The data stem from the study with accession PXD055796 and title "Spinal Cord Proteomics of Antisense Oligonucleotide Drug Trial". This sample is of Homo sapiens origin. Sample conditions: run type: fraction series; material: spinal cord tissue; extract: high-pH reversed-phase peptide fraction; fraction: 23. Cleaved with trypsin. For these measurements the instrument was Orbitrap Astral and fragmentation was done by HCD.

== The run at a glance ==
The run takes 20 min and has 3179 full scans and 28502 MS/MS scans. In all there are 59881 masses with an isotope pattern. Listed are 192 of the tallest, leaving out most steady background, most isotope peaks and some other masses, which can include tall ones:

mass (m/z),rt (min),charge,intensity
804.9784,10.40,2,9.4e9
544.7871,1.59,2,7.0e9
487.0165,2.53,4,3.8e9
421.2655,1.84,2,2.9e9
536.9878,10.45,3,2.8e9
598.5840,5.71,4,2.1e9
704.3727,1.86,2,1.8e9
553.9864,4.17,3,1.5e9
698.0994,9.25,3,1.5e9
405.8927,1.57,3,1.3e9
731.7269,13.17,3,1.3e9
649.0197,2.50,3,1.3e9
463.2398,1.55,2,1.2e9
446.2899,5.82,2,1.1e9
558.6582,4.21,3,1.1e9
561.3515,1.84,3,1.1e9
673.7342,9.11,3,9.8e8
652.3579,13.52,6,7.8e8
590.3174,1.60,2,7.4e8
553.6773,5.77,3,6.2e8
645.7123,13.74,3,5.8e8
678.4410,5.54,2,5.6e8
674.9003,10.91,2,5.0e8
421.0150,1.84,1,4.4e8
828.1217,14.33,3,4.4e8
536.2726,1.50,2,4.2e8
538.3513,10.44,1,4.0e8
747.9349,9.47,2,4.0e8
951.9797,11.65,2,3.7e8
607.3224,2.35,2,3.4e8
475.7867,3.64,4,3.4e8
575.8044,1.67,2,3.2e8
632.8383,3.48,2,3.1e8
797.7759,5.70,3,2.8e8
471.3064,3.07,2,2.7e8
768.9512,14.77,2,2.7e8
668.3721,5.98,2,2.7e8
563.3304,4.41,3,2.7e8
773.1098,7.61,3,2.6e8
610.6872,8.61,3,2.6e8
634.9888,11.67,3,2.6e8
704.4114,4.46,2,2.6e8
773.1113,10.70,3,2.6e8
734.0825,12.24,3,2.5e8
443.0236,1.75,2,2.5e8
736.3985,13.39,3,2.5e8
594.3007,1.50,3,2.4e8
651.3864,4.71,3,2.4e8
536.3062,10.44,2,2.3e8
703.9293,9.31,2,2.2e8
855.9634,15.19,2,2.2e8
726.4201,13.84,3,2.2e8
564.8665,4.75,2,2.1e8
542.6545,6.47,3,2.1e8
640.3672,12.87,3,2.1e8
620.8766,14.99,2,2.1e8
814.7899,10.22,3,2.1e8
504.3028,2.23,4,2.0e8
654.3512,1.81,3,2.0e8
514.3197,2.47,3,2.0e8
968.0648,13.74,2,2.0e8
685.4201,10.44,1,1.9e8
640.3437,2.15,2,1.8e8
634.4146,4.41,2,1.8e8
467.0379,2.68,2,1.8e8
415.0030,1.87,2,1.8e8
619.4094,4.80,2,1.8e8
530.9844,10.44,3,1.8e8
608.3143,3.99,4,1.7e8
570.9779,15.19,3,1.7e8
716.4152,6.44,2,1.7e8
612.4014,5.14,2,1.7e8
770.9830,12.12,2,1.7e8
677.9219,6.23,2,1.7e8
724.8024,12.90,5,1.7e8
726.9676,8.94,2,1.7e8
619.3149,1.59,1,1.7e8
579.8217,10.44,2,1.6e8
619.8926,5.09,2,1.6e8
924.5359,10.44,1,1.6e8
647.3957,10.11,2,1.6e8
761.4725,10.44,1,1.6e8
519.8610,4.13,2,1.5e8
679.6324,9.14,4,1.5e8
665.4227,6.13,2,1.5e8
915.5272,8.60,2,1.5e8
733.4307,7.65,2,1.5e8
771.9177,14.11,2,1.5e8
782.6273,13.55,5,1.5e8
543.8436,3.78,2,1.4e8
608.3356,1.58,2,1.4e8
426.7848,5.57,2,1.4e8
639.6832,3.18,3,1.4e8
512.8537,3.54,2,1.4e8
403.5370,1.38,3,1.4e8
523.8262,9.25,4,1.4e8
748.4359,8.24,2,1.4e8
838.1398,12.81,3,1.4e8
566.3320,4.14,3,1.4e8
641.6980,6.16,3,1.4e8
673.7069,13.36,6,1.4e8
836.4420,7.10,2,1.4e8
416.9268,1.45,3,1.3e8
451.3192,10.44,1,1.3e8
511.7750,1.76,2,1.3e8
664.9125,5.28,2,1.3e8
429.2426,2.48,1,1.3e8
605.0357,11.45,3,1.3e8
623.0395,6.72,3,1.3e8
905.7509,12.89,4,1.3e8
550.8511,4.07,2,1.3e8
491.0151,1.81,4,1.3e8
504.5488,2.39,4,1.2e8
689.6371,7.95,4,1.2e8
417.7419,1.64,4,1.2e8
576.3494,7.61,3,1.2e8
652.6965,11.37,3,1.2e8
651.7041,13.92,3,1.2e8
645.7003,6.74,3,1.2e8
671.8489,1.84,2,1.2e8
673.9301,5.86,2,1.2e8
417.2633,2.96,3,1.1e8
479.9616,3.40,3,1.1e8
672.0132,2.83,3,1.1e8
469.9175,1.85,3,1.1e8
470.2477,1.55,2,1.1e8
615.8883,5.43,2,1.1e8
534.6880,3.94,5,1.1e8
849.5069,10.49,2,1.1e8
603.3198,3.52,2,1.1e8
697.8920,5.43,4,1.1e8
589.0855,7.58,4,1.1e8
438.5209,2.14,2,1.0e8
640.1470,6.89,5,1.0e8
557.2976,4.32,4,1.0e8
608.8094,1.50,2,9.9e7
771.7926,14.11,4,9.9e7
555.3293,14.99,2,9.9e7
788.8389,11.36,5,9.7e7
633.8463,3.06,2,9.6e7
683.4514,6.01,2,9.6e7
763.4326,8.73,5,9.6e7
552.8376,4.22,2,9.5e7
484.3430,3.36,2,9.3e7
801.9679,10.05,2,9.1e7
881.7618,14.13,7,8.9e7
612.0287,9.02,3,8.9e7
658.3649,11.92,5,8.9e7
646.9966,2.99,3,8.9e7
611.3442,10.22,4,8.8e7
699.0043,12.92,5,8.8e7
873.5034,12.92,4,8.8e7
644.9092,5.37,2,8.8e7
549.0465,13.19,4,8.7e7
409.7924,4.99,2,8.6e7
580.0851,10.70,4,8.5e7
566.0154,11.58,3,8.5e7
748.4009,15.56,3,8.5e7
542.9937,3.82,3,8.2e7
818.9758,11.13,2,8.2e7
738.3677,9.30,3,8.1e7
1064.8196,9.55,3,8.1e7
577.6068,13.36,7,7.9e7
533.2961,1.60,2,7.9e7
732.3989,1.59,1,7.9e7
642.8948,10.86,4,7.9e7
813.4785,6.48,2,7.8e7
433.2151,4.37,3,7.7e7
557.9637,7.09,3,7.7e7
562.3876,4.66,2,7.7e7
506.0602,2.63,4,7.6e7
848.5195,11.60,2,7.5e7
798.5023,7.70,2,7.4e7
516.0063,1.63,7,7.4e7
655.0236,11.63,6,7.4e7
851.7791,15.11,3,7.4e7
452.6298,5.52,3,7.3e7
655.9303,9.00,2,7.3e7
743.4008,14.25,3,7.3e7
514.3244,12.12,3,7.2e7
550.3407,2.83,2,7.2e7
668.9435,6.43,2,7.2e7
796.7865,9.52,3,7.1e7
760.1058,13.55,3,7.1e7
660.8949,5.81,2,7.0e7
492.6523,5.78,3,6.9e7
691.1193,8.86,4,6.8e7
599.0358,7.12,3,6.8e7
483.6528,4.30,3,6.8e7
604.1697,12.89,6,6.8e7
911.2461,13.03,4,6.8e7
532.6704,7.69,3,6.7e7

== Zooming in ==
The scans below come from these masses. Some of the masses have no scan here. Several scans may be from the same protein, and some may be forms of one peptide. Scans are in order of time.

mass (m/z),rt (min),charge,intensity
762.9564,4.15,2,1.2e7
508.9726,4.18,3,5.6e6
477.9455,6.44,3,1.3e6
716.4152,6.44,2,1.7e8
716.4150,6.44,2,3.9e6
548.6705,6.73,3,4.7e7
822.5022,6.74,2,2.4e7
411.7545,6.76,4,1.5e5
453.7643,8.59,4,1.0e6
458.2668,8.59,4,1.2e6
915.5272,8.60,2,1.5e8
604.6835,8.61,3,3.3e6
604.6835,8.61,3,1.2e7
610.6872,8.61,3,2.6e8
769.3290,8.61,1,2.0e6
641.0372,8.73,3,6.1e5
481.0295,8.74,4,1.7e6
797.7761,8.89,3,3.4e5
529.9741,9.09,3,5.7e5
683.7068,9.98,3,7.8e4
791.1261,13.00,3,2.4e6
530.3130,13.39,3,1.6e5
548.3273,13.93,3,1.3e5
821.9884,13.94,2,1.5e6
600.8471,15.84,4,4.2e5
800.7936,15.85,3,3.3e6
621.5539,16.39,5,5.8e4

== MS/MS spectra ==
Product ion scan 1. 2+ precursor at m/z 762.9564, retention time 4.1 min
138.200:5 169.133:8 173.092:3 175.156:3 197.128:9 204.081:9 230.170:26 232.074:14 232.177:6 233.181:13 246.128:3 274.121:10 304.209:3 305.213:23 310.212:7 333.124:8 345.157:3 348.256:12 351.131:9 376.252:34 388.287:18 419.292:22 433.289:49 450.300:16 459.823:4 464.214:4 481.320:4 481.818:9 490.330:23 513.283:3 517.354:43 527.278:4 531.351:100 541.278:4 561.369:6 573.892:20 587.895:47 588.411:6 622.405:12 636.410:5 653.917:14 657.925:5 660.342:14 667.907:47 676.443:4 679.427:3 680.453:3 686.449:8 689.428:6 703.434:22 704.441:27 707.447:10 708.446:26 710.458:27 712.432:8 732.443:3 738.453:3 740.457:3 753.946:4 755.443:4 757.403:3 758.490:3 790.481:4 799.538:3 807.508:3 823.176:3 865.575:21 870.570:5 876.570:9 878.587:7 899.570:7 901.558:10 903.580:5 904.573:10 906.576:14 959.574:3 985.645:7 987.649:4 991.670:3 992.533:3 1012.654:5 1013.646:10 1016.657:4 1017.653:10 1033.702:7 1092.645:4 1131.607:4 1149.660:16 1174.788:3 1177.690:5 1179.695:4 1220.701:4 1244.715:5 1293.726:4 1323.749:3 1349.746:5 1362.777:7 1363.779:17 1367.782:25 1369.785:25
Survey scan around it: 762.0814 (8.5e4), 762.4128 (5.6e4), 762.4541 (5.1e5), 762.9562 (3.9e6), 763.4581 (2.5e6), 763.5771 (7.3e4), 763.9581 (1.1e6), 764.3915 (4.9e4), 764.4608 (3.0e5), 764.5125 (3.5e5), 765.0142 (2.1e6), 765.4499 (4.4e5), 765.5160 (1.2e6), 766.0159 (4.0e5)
Peptide call: [TMTpro]-AGK[TMTpro]PVIC[Carbamidomethyl]AT [almost certain]
Protein: Pyruvate kinase PKM (PKM, P14618)
Peaks accounted for:
m/z 531.351: b5++
m/z 587.895: b6++
m/z 667.907: b7++
m/z 376.252: b1
m/z 305.213: intact tag
m/z 703.434: b8++
m/z 865.575: b3
m/z 1149.660: y8
m/z 660.342: y6
m/z 348.256: a1
m/z 351.131: y3
m/z 481.818: b4++
m/z 333.124: y3-H2O
m/z 686.449: internal-GK[TMTpro]PV
m/z 310.212: internal-PVI
m/z 753.946: parent-H2O++
m/z 541.278: internal-PVIC[Carbamidomethyl]A
m/z 1092.645: y7
m/z 464.214: y4
m/z 173.092: y2-H2O
m/z 1174.788: b6

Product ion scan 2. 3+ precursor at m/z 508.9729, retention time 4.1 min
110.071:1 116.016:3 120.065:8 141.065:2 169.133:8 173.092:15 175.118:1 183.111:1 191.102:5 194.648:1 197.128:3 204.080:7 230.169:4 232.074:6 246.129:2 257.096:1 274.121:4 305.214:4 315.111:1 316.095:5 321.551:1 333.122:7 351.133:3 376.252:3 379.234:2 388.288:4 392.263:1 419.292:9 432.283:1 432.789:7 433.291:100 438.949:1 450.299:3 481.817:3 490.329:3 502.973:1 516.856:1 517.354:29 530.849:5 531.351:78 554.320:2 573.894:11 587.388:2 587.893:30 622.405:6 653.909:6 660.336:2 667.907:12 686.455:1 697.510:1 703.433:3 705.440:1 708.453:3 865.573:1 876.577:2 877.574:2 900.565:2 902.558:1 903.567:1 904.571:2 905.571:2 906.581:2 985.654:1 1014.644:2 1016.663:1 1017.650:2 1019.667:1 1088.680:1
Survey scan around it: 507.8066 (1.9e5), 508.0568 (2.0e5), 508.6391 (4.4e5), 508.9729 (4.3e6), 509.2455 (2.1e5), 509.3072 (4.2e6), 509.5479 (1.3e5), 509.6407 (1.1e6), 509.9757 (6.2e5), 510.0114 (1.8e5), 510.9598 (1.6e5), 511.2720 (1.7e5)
The same neutral mass as scan 1, in a different charge state and at about the same time. Shared peaks include that scan's b3, b4++, b5++, b6++, b7++, b8++, y3 and y6.
Peptide call: [TMTpro]-AGK[TMTpro]PVIC[Carbamidomethyl]AT [almost certain]
Protein: Pyruvate kinase PKM (PKM, P14618)
Peaks accounted for:
m/z 433.291: b3++
m/z 531.351: b5++
m/z 587.893: b6++
m/z 173.092: y2-H2O
m/z 667.907: b7++
m/z 120.065: y1
m/z 169.133: internal-PV-CO
m/z 204.080: internal-C[Carbamidomethyl]A-CO
m/z 333.122: y3-H2O
m/z 232.074: internal-C[Carbamidomethyl]A
m/z 191.102: y2
m/z 305.214: intact tag
m/z 274.121: internal-IC[Carbamidomethyl]
m/z 481.817: b4++
m/z 376.252: b1
m/z 351.133: y3
m/z 703.433: b8++
m/z 197.128: internal-PV
m/z 490.329: internal-GK[TMTpro]
m/z 660.336: y6
m/z 246.129: internal-IC[Carbamidomethyl]-CO
m/z 502.973: parent-H2O+++
m/z 686.455: internal-GK[TMTpro]PV
m/z 865.573: b3

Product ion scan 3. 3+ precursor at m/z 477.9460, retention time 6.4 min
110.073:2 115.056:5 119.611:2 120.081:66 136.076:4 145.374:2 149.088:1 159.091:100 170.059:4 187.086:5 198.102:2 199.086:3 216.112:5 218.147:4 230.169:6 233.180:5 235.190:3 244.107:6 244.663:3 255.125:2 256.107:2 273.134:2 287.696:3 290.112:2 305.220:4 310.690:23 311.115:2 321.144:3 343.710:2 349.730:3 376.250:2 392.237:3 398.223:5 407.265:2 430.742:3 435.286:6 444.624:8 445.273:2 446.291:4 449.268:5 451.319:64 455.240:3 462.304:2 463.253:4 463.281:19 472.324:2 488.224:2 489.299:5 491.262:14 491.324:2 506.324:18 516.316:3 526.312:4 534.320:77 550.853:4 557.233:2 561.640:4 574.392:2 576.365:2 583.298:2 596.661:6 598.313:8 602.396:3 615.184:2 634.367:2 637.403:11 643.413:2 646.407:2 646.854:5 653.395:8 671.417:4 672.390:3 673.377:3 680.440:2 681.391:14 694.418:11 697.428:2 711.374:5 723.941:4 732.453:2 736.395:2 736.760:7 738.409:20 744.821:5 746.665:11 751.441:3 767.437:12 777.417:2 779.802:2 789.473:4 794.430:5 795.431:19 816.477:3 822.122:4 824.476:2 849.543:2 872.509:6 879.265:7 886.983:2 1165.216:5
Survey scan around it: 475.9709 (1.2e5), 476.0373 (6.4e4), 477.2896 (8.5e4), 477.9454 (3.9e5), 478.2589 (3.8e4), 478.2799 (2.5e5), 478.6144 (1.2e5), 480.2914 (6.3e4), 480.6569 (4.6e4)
Peptide call: [TMTpro]-GTAFGGWK[TMTpro] [almost certain]
Protein: Alcohol dehydrogenase class-3 (ADH5, P11766)
Peaks accounted for:
m/z 159.091: Imm-W
m/z 534.320: b3
m/z 120.081: Imm-F
m/z 451.319: y1
m/z 310.690: y2-NH3++
m/z 738.409: b5
m/z 795.431: b6
m/z 463.281: b2
m/z 506.324: a3
m/z 681.391: b4
m/z 767.437: a6
m/z 637.403: y2
m/z 694.418: y3
m/z 653.395: a4
m/z 244.107: internal-GW
m/z 435.286: a2
m/z 216.112: internal-GW-CO
m/z 751.441: y4
m/z 777.417: b6-H2O
m/z 445.273: b2-H2O

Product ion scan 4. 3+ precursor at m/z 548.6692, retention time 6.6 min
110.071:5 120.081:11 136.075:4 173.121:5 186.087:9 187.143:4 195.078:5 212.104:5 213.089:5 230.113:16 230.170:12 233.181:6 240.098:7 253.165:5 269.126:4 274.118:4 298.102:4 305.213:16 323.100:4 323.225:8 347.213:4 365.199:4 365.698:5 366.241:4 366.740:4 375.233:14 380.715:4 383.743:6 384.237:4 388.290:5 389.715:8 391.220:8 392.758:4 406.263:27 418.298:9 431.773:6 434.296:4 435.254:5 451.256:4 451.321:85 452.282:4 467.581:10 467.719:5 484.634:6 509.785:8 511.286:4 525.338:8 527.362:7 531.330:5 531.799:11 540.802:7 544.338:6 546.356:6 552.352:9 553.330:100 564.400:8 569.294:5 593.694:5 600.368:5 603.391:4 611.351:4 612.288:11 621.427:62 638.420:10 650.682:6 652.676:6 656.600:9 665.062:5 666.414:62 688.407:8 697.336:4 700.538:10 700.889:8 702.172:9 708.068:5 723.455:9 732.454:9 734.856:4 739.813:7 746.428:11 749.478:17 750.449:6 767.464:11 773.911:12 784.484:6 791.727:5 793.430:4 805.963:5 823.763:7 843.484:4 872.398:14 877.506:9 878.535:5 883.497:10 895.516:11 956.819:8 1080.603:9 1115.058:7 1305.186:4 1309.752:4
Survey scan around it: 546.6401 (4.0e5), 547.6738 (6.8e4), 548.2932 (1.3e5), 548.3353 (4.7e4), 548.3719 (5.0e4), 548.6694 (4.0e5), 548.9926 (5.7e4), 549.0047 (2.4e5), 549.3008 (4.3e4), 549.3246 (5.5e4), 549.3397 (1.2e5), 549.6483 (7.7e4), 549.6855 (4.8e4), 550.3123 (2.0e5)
Peptide call: [TMTpro]-TFITQQGIK[TMTpro] [almost certain]
Protein: AP-2 complex subunit mu (AP2M1, Q96CW1)
Peaks accounted for:
m/z 553.330: b2
m/z 451.321: y1
m/z 666.414: b3
m/z 621.427: y3
m/z 406.263: b1
m/z 749.478: y4
m/z 305.213: intact tag
m/z 230.113: internal-TQ
m/z 120.081: Imm-F
m/z 895.516: b5
m/z 767.464: b4
m/z 638.420: a3
m/z 877.506: b5-H2O
m/z 186.087: internal-QG
m/z 1080.603: b7
m/z 732.454: y4-NH3
m/z 564.400: y2
m/z 525.338: a2
m/z 212.104: internal-TQ-H2O
m/z 434.296: y1-NH3

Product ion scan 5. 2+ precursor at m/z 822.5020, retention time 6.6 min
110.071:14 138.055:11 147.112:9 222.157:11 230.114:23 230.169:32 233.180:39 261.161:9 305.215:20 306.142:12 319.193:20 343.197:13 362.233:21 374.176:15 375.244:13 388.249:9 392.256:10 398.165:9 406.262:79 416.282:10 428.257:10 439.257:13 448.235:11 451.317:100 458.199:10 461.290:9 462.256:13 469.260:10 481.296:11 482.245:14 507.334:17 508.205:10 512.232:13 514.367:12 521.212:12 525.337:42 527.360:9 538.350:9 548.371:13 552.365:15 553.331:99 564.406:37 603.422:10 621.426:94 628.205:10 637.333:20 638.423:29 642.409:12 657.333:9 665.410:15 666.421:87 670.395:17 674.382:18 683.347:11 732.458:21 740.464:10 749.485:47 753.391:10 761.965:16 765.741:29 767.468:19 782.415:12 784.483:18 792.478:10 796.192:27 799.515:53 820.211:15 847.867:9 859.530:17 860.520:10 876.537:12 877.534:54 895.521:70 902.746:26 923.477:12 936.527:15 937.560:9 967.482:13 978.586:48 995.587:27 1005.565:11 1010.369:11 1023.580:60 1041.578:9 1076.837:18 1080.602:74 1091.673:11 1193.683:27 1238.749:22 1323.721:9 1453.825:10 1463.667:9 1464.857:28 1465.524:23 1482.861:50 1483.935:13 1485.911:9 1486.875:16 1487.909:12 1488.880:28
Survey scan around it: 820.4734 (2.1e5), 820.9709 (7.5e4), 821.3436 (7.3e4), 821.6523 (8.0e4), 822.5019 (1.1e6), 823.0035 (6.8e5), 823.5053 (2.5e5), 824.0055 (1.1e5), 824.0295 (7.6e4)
The same neutral mass as scan 4, at another charge and at about the same time. Shared peaks include scan 4's b3, b4, b5, b7, y1, y2, y3 and y4.
Peptide call: [TMTpro]-TFITQQGIK[TMTpro] [almost certain]
Protein: AP-2 complex subunit mu (AP2M1, Q96CW1)
Peaks accounted for:
m/z 451.317: y1
m/z 553.331: b2
m/z 621.426: y3
m/z 666.421: b3
m/z 406.262: b1
m/z 1080.602: b7
m/z 895.521: b5
m/z 1023.580: b6
m/z 877.534: y5
m/z 978.586: y6
m/z 749.485: y4
m/z 525.337: a2
m/z 564.406: y2
m/z 638.423: a3
m/z 1193.683: b8
m/z 995.587: a6
m/z 230.114: internal-TQ
m/z 1238.749: y8
m/z 732.458: y4-NH3
m/z 305.215: intact tag
m/z 767.468: b4
m/z 375.244: y4++
m/z 343.197: internal-ITQ
m/z 1091.673: y7
m/z 1005.565: b6-H2O
m/z 860.520: y5-NH3
m/z 261.161: internal-FI

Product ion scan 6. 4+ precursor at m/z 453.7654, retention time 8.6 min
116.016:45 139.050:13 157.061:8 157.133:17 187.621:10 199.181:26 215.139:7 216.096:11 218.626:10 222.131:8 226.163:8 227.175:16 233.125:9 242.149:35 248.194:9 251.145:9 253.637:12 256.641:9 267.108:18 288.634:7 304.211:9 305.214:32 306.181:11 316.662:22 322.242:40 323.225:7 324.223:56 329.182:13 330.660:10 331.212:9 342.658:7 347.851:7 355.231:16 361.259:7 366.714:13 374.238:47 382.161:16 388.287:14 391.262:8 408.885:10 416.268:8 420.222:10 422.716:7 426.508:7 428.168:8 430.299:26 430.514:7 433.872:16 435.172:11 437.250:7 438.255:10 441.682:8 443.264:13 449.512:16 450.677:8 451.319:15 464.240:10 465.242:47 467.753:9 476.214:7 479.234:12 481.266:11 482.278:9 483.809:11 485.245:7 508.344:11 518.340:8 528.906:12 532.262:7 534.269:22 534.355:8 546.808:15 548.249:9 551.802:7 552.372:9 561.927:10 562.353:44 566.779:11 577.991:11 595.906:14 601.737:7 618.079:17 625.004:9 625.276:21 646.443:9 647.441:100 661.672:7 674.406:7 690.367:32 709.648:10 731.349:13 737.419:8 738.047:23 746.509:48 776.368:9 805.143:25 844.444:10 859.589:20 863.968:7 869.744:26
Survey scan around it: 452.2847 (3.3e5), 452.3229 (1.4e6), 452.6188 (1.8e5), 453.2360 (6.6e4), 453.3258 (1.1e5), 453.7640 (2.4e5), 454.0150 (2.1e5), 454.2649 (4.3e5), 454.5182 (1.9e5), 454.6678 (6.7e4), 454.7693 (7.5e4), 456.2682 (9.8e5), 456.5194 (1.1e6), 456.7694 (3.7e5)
Peptide call: [TMTpro]-C[Carbamidomethyl]C[Carbamidomethyl]SGAIIVLT[Dehydrated]K[TMTpro] [highly likely]
Protein: Pyruvate kinase PKM (PKM, P14618)
Peaks accounted for:
m/z 647.441: y3
m/z 324.223: y3++
m/z 746.509: y4
m/z 465.242: b1
m/z 242.149: internal-GAI
m/z 305.214: intact tag
m/z 430.299: y5++
m/z 625.276: b2
m/z 859.589: y5
m/z 355.231: internal-GAII
m/z 449.512: parent-NH3++++
m/z 451.319: y1
m/z 329.182: internal-SGAI
m/z 216.096: internal-SGA
m/z 226.163: y1++
m/z 534.355: y2
m/z 437.250: a1
m/z 674.406: y10++

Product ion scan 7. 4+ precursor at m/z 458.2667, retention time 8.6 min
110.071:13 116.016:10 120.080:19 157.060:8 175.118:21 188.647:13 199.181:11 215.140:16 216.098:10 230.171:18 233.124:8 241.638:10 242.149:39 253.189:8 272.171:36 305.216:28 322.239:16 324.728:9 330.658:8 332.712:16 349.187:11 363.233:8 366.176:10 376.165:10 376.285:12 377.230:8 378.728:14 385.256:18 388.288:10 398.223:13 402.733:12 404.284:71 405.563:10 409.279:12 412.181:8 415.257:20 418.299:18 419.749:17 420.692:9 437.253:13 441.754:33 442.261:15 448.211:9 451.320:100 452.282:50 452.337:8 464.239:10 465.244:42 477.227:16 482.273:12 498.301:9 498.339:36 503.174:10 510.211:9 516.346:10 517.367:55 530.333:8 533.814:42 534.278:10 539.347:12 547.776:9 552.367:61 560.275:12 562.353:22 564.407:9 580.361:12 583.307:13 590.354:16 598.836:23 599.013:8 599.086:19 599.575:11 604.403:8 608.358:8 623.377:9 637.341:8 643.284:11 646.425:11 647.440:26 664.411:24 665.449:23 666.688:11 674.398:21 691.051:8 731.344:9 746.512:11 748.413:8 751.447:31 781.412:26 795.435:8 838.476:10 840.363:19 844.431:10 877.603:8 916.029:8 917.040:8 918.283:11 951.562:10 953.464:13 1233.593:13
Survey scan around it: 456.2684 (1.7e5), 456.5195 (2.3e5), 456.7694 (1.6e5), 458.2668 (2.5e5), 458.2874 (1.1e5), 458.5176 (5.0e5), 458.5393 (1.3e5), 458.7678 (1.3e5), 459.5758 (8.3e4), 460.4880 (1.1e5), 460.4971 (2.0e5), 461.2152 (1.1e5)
Compared with scan 6, the neutral mass is about 18.01 Da heavier. The peaks in common include that scan's b1 and y1. Moved by the same mass: scan 6's y2 to 552.367, y3 to 665.449, y5 to 877.603.
Peptide call: [TMTpro]-C[Carbamidomethyl]C[Carbamidomethyl]SGAIIVLTK[TMTpro] [almost certain]
Protein: Pyruvate kinase PKM (PKM, P14618)
Peaks accounted for:
m/z 451.320: y1
m/z 552.367: y2
m/z 465.244: b1
m/z 305.216: intact tag
m/z 647.440: y3-H2O
m/z 665.449: y3
m/z 674.398: y10-H2O++
m/z 840.363: b5
m/z 437.253: a1
m/z 746.512: y4-H2O
m/z 877.603: y5

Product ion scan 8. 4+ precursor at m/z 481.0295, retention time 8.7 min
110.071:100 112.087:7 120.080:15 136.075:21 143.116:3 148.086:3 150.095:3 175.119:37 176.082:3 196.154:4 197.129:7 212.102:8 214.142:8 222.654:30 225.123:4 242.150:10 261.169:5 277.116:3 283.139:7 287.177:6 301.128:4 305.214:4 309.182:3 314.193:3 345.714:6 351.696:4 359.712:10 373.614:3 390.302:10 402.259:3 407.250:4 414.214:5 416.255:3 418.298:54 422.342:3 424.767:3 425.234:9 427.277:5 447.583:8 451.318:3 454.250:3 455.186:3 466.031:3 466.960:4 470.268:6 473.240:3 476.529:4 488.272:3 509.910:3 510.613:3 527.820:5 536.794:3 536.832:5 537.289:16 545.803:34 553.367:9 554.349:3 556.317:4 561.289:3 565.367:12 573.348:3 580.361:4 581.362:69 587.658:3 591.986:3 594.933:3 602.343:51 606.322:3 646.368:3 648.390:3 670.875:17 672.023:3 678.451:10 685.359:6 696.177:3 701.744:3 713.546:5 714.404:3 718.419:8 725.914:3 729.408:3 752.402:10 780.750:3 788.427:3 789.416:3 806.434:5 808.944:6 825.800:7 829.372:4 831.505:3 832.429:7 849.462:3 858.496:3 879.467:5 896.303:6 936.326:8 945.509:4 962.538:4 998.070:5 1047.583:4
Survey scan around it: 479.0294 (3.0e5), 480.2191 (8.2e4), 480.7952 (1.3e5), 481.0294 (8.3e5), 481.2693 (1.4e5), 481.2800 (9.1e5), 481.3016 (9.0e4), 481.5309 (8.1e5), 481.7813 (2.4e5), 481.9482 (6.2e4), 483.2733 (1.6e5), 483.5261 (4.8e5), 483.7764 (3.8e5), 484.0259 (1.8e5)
Peptide call: [TMTpro]-IYHLQLFEELRR [almost certain]
Protein: Pyruvate kinase PKM (PKM, P14618)
Peaks accounted for:
m/z 110.071: Imm-H
m/z 581.362: b2
m/z 418.298: b1
m/z 602.343: y9++
m/z 175.119: y1
m/z 545.803: y8++
m/z 222.654: y3++
m/z 136.075: Imm-Y
m/z 670.875: y10++
m/z 537.289: y8-NH3++
m/z 120.080: Imm-F
m/z 242.150: internal-LQ
m/z 752.402: y11++
m/z 390.302: a1
m/z 359.712: b3++
m/z 553.367: a2
m/z 425.234: y6++
m/z 447.583: y10+++
m/z 718.419: b3
m/z 214.142: y3-NH3++
m/z 832.429: y6-NH3
m/z 112.087: Imm-R-NH3
m/z 287.177: y4++
m/z 685.359: y5-NH3
m/z 527.820: b6-H2O++
m/z 536.832: b6++
m/z 427.277: y3-NH3
m/z 414.214: internal-YHL
m/z 305.214: intact tag
m/z 945.509: y7-NH3
m/z 301.128: internal-YH
m/z 476.529: parent-H2O++++
m/z 556.317: y4-NH3
m/z 407.250: b4-H2O++
m/z 962.538: y7
m/z 351.696: y5++
m/z 416.255: b4++
m/z 277.116: internal-FE
m/z 849.462: y6
m/z 573.348: y4
m/z 536.794: y8-H2O++
m/z 314.193: y2-NH3
m/z 831.505: b4

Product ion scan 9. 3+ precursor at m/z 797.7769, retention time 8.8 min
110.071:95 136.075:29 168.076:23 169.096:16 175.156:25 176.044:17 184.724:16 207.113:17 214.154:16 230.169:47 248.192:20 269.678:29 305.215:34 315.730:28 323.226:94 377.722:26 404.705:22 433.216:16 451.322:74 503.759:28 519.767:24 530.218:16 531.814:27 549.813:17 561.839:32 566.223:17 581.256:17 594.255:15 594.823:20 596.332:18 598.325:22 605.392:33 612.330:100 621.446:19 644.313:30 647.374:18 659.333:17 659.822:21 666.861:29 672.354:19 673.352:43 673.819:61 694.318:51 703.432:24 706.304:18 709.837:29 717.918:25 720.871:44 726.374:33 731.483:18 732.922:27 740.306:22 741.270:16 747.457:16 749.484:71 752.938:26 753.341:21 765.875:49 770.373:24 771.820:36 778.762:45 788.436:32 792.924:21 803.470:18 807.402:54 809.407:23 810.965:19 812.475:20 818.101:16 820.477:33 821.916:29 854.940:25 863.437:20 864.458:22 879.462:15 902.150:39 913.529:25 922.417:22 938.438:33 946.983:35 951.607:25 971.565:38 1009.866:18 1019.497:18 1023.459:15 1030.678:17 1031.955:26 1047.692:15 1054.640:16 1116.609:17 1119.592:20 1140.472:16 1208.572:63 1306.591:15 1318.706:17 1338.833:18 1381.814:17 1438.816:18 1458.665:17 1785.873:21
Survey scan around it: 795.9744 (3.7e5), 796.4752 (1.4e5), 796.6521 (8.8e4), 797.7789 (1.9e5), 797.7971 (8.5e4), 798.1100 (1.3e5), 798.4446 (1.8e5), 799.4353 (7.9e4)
Peptide call: [TMTpro]-NC[Carbamidomethyl]DLMVGNHALIQGLK[TMTpro] [highly likely]
Protein: 2-hydroxyacylsphingosine 1-beta-galactosyltransferase (UGT8, Q16880)
Peaks accounted for:
m/z 110.071: Imm-H
m/z 451.322: y1
m/z 749.484: y4
m/z 1208.572: b8
m/z 807.402: b4
m/z 694.318: b3
m/z 305.215: intact tag
m/z 938.438: b5
m/z 821.916: b12++
m/z 1019.497: b6-H2O

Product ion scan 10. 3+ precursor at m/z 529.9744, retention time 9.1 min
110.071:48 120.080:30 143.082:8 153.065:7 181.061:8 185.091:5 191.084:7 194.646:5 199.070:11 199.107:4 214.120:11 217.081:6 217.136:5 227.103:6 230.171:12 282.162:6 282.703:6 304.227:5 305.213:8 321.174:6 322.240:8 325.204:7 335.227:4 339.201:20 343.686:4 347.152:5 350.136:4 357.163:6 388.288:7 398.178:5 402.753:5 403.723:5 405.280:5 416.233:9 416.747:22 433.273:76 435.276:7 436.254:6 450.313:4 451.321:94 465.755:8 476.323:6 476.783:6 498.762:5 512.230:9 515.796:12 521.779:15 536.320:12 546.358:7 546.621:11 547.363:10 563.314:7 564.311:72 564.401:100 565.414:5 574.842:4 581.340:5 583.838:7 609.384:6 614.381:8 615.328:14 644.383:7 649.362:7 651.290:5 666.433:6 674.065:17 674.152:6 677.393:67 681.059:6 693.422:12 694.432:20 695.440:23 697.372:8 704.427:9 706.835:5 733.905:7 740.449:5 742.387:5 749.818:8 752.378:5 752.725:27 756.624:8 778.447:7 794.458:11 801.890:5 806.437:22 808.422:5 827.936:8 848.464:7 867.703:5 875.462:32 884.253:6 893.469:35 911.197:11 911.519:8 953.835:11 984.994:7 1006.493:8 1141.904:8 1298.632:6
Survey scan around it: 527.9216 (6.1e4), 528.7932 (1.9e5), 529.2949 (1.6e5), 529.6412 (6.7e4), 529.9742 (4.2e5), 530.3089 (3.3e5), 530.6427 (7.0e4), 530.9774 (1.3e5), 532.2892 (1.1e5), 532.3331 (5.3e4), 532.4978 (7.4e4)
Peptide call: [TMTpro]-QMLESMIK[TMTpro] [almost certain]
Protein: Pyruvate kinase PKM (PKM, P14618)
Peaks accounted for:
m/z 564.401: y2
m/z 451.321: y1
m/z 433.273: b1
m/z 564.311: b2
m/z 677.393: b3
m/z 893.469: b5
m/z 875.462: b5-H2O
m/z 695.440: y3
m/z 806.437: b4
m/z 536.320: a2
m/z 794.458: parent++
m/z 199.070: internal-ES-H2O
m/z 305.213: intact tag
m/z 911.519: y5
m/z 1006.493: b6-H2O
m/z 778.447: a4
m/z 217.081: internal-ES
m/z 282.703: y2++
m/z 405.280: a1

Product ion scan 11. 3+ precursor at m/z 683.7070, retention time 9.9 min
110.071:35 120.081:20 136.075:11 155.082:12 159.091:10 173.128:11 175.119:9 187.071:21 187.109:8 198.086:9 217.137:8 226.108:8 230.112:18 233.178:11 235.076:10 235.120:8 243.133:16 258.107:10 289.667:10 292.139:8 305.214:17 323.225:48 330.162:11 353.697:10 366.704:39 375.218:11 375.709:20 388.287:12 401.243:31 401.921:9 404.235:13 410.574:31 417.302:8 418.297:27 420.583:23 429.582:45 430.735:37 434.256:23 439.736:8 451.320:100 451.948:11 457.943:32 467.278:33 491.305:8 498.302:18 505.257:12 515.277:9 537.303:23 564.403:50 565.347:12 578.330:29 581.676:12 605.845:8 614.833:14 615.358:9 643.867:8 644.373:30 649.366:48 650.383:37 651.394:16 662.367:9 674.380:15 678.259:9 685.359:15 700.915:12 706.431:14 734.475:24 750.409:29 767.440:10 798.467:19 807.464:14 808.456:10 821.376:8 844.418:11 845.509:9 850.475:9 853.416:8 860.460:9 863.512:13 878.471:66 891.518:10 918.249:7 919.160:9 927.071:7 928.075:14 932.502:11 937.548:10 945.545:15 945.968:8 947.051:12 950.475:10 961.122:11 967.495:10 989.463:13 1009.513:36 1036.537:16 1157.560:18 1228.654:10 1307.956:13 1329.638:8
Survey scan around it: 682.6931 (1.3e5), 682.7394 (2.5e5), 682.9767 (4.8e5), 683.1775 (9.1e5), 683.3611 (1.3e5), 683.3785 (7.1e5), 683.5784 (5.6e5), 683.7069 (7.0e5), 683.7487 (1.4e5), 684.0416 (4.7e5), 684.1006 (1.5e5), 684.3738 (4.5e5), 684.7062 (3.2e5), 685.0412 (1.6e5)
Peptide call: [TMTpro]-IC[Carbamidomethyl]ATQMLESM[Oxidation]IK[TMTpro] [almost certain]
Protein: Pyruvate kinase PKM (PKM, P14618)
Peaks accounted for:
m/z 451.320: y1
m/z 878.471: b5
m/z 564.403: y2
m/z 649.366: b3
m/z 1009.513: b6
m/z 578.330: b2
m/z 750.409: b4
m/z 418.297: b1
m/z 734.475: y4-CH4SO
m/z 798.467: y4
m/z 305.214: intact tag
m/z 863.512: y5-CH4SO
m/z 860.460: b5-H2O
m/z 850.475: a5

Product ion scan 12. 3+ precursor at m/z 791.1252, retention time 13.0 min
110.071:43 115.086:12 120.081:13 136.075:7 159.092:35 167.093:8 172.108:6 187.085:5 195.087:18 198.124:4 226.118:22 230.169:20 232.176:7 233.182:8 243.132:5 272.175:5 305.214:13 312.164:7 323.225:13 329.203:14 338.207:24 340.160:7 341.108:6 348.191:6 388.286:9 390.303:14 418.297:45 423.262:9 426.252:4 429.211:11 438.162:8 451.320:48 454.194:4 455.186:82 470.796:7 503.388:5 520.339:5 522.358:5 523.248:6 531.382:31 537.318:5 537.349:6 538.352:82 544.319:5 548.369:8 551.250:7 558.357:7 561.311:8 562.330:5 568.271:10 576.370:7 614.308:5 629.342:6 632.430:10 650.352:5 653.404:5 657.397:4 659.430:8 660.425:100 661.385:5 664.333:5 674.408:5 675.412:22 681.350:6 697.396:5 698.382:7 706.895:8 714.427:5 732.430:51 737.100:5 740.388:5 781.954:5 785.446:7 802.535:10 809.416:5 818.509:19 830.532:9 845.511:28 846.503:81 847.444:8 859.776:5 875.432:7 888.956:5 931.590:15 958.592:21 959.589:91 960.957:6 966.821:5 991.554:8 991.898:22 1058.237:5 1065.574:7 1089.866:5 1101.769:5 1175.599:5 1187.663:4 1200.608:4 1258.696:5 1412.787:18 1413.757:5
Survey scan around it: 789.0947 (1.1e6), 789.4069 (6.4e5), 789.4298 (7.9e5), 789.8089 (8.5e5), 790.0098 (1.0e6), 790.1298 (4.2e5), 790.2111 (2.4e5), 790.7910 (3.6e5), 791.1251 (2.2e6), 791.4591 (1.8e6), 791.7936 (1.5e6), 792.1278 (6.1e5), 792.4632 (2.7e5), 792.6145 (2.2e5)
Peptide call: [TMTpro]-LIEWLPQNDLLGHSK[TMTpro] [almost certain]
Protein: 2-hydroxyacylsphingosine 1-beta-galactosyltransferase (UGT8, Q16880)
Peaks accounted for:
m/z 660.425: b3
m/z 959.589: b5
m/z 455.186: internal-PQND
m/z 538.352: y2
m/z 846.503: b4
m/z 732.430: y4
m/z 451.320: y1
m/z 418.297: b1
m/z 110.071: Imm-H
m/z 159.092: Imm-W
m/z 531.382: b2
m/z 845.511: y5
m/z 338.207: y3++
m/z 226.118: internal-PQ
m/z 675.412: y3
m/z 958.592: y6
m/z 818.509: a4
m/z 195.087: internal-GH
m/z 1412.787: y10
m/z 931.590: a5
m/z 390.303: a1
m/z 329.203: y3-H2O++
m/z 305.214: intact tag
m/z 429.211: internal-IEW
m/z 568.271: internal-PQNDL
m/z 632.430: a3
m/z 423.262: y5++
m/z 167.093: internal-GH-CO
m/z 706.895: y10++
m/z 698.382: y10-NH3++
m/z 470.796: y6-H2O++
m/z 340.160: internal-PQN
m/z 785.446: parent-NH3+++
m/z 1413.757: b9
m/z 243.132: internal-IE
m/z 503.388: a2
m/z 537.318: y7++
m/z 520.339: y2-H2O
m/z 714.427: y4-H2O
m/z 1187.663: y8
m/z 198.124: internal-PQ-CO
m/z 657.397: y3-H2O

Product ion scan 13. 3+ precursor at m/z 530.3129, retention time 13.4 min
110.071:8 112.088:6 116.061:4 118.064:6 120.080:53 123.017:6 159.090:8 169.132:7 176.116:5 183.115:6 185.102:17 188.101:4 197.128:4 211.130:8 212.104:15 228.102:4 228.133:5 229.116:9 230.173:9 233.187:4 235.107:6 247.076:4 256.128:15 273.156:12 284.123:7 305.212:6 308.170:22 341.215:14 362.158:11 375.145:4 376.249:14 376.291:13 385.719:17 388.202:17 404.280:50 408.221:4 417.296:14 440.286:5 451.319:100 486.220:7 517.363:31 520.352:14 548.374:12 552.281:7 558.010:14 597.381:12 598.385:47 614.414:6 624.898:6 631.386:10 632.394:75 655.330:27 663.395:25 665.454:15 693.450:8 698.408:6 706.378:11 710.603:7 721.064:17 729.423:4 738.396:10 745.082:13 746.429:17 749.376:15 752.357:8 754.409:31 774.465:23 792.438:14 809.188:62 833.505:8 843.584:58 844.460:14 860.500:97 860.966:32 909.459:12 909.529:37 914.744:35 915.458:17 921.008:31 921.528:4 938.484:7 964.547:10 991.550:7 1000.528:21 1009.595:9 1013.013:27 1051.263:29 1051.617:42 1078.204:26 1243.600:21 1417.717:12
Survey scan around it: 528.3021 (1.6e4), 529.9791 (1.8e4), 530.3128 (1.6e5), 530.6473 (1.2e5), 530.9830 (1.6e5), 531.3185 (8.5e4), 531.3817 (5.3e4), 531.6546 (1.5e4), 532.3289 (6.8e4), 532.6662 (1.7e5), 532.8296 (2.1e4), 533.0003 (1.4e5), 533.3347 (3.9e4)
Peptide call: [TMTpro]-VIDLDMFK[TMTpro] [almost certain]
Protein: Prolyl endopeptidase-like (PREPL, Q4J6C6)
Peaks accounted for:
m/z 451.319: y1
m/z 860.500: b5
m/z 632.394: b3
m/z 120.080: Imm-F
m/z 404.280: b1
m/z 598.385: y2
m/z 517.363: b2
m/z 844.460: y4
m/z 376.291: a1
m/z 991.550: b6
m/z 305.212: intact tag
m/z 729.423: y3

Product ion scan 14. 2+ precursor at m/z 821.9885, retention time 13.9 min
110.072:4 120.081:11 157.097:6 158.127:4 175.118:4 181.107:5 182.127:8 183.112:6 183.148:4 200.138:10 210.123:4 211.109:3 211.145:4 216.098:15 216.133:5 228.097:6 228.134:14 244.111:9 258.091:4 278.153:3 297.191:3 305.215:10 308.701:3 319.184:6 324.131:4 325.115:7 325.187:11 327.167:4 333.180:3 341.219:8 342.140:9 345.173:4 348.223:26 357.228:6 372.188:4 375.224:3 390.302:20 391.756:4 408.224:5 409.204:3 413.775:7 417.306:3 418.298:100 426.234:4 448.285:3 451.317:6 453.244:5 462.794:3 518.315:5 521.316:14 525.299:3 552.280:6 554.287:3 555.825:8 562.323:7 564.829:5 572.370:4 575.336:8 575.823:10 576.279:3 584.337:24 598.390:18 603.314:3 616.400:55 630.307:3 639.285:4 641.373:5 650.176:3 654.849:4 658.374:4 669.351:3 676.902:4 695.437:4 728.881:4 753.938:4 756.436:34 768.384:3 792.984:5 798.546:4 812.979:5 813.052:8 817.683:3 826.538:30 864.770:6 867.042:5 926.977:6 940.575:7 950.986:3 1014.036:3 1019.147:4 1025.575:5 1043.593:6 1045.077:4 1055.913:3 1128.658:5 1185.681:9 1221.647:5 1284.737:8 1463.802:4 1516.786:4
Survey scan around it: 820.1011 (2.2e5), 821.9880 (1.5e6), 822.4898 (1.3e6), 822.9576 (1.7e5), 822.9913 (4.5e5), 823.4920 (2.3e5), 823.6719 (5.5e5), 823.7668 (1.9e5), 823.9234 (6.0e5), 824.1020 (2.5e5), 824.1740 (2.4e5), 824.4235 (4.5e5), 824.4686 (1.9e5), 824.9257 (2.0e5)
Peptide call: [TMTpro]-IPTPLNTSGVQVI [almost certain]
Protein: AP-2 complex subunit mu (AP2M1, Q96CW1)
Peaks accounted for:
m/z 418.298: b1
m/z 616.400: b3
m/z 826.538: b5
m/z 584.337: y6-H2O
m/z 390.302: a1
m/z 598.390: b3-H2O
m/z 325.187: internal-PLN
m/z 305.215: intact tag
m/z 1185.681: b9
m/z 1284.737: b10
m/z 341.219: y3-H2O
m/z 940.575: b6
m/z 812.979: parent-H2O++
m/z 1128.658: b8
m/z 426.234: internal-TPLN
m/z 695.437: b4-H2O
m/z 372.188: internal-SGVQ
m/z 798.546: a5

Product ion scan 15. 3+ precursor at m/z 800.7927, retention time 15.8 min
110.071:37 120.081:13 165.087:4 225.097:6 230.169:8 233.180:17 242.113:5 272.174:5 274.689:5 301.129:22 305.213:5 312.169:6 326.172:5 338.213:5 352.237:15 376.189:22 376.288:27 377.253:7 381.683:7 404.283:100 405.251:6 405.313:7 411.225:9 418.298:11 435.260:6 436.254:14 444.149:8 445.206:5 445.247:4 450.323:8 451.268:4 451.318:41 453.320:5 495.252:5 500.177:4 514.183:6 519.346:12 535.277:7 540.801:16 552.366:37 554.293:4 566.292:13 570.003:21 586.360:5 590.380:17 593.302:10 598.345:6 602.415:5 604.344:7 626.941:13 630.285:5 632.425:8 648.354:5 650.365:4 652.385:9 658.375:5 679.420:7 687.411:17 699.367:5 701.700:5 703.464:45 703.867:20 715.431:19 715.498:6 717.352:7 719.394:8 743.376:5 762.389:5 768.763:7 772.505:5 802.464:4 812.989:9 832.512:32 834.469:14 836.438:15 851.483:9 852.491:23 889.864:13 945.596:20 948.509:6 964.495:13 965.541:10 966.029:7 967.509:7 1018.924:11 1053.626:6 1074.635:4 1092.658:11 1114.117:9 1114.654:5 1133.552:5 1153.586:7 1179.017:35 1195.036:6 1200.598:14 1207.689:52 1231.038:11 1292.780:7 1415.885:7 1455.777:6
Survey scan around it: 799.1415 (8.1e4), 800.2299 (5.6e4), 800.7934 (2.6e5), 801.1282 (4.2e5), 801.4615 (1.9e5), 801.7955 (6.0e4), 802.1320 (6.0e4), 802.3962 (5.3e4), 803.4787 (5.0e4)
Peptide call: [TMTpro]-LTAIELFDILDHYTK[TMTpro] [almost certain]
Protein: 2-hydroxyacylsphingosine 1-beta-galactosyltransferase (UGT8, Q16880)
Peaks accounted for:
m/z 1207.689: b8
m/z 703.464: b4
m/z 451.318: y1
m/z 110.071: Imm-H
m/z 552.366: y2
m/z 832.512: b5
m/z 852.491: y4
m/z 945.596: b6
m/z 715.431: y3
m/z 590.380: b3
m/z 540.801: y6++
m/z 834.469: y4-H2O
m/z 120.081: Imm-F
m/z 519.346: b2
m/z 1092.658: b7
m/z 418.298: b1
m/z 719.394: y9-H2O++
m/z 967.509: y5
m/z 1455.777: y9
m/z 305.213: intact tag

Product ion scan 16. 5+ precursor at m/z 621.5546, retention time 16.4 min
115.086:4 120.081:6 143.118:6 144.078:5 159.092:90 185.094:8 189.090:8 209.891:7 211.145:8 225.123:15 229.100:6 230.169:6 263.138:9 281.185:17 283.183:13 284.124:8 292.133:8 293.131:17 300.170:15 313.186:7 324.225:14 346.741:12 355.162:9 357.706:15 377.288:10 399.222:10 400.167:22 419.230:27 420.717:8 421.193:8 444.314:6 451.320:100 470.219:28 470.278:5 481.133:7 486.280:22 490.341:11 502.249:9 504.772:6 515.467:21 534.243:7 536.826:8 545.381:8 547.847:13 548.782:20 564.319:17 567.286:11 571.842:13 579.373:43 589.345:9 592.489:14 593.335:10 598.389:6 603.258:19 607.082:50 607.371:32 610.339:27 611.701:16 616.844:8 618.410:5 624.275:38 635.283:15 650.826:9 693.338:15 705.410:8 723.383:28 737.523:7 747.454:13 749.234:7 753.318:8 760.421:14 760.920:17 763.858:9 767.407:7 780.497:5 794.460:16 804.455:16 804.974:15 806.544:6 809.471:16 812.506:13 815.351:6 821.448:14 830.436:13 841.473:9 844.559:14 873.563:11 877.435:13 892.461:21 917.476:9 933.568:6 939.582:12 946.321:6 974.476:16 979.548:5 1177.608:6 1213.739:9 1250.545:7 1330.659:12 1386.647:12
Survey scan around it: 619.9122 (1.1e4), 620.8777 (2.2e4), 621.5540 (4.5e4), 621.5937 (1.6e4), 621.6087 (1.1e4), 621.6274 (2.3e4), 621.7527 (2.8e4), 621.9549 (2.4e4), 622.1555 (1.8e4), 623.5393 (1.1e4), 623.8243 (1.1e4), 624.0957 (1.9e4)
Peptide call: [TMTpro]-TTSEVWLIDGLSPWDPPVLIQK[TMTpro] at M+1 [less likely]
Protein: Prolyl endopeptidase-like (PREPL, Q4J6C6), if the peptide is right
Peaks accounted for:
m/z 451.320: y1
m/z 159.092: Imm-W
m/z 579.373: y2
m/z 607.371: y8++
m/z 723.383: b4
m/z 804.455: b5-H2O
m/z 346.741: y3++
m/z 399.222: internal-LIDG
m/z 1213.739: y8

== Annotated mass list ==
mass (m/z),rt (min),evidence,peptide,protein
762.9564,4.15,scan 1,[TMTpro]-AGK[TMTpro]PVIC[Carbamidomethyl]AT,PKM
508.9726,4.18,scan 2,[TMTpro]-AGK[TMTpro]PVIC[Carbamidomethyl]AT,PKM
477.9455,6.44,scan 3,[TMTpro]-GTAFGGWK[TMTpro],ADH5
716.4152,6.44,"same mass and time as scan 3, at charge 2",[TMTpro]-GTAFGGWK[TMTpro],ADH5
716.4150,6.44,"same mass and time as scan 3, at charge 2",[TMTpro]-GTAFGGWK[TMTpro],ADH5
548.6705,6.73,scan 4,[TMTpro]-TFITQQGIK[TMTpro],AP2M1
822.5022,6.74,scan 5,[TMTpro]-TFITQQGIK[TMTpro],AP2M1
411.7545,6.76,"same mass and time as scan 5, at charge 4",[TMTpro]-TFITQQGIK[TMTpro],AP2M1
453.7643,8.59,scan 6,[TMTpro]-C[Carbamidomethyl]C[Carbamidomethyl]SGAIIVLT[Dehydrated]K[TMTpro],PKM
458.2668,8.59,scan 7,[TMTpro]-C[Carbamidomethyl]C[Carbamidomethyl]SGAIIVLTK[TMTpro],PKM
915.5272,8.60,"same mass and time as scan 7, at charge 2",[TMTpro]-C[Carbamidomethyl]C[Carbamidomethyl]SGAIIVLTK[TMTpro],PKM
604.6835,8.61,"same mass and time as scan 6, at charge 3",[TMTpro]-C[Carbamidomethyl]C[Carbamidomethyl]SGAIIVLT[Dehydrated]K[TMTpro],PKM
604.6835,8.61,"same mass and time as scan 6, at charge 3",[TMTpro]-C[Carbamidomethyl]C[Carbamidomethyl]SGAIIVLT[Dehydrated]K[TMTpro],PKM
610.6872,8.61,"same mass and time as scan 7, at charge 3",[TMTpro]-C[Carbamidomethyl]C[Carbamidomethyl]SGAIIVLTK[TMTpro],PKM
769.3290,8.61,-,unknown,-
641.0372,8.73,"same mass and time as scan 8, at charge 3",[TMTpro]-IYHLQLFEELRR,PKM
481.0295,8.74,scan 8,[TMTpro]-IYHLQLFEELRR,PKM
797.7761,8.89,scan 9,[TMTpro]-NC[Carbamidomethyl]DLMVGNHALIQGLK[TMTpro],UGT8
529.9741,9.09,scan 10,[TMTpro]-QMLESMIK[TMTpro],PKM
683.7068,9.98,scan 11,[TMTpro]-IC[Carbamidomethyl]ATQMLESM[Oxidation]IK[TMTpro],PKM
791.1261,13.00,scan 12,[TMTpro]-LIEWLPQNDLLGHSK[TMTpro],UGT8
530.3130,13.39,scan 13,[TMTpro]-VIDLDMFK[TMTpro],PREPL
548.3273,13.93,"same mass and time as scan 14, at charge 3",[TMTpro]-IPTPLNTSGVQVI,AP2M1
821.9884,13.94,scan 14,[TMTpro]-IPTPLNTSGVQVI,AP2M1
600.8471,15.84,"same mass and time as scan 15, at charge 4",[TMTpro]-LTAIELFDILDHYTK[TMTpro],UGT8
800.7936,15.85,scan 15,[TMTpro]-LTAIELFDILDHYTK[TMTpro],UGT8
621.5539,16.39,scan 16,[TMTpro]-TTSEVWLIDGLSPWDPPVLIQK[TMTpro] at M+1 (only a guess),"PREPL, if the peptide is right"

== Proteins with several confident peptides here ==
- Scans 1, 2, 6, 7, 8, 10 and 11: 5 peptides of Pyruvate kinase PKM (PKM, P14618). These scans cover residues 320-336, 389-400 and 423-433 of its 531 residues.
- Scans 4, 5 and 14: 2 peptides of AP-2 complex subunit mu (AP2M1, Q96CW1). These scans cover residues 131-139 and 324-336 of its 435 residues.
- Scans 9, 12 and 15: 3 peptides of 2-hydroxyacylsphingosine 1-beta-galactosyltransferase (UGT8, Q16880). These scans cover residues 98-128 and 337-351 of its 541 residues.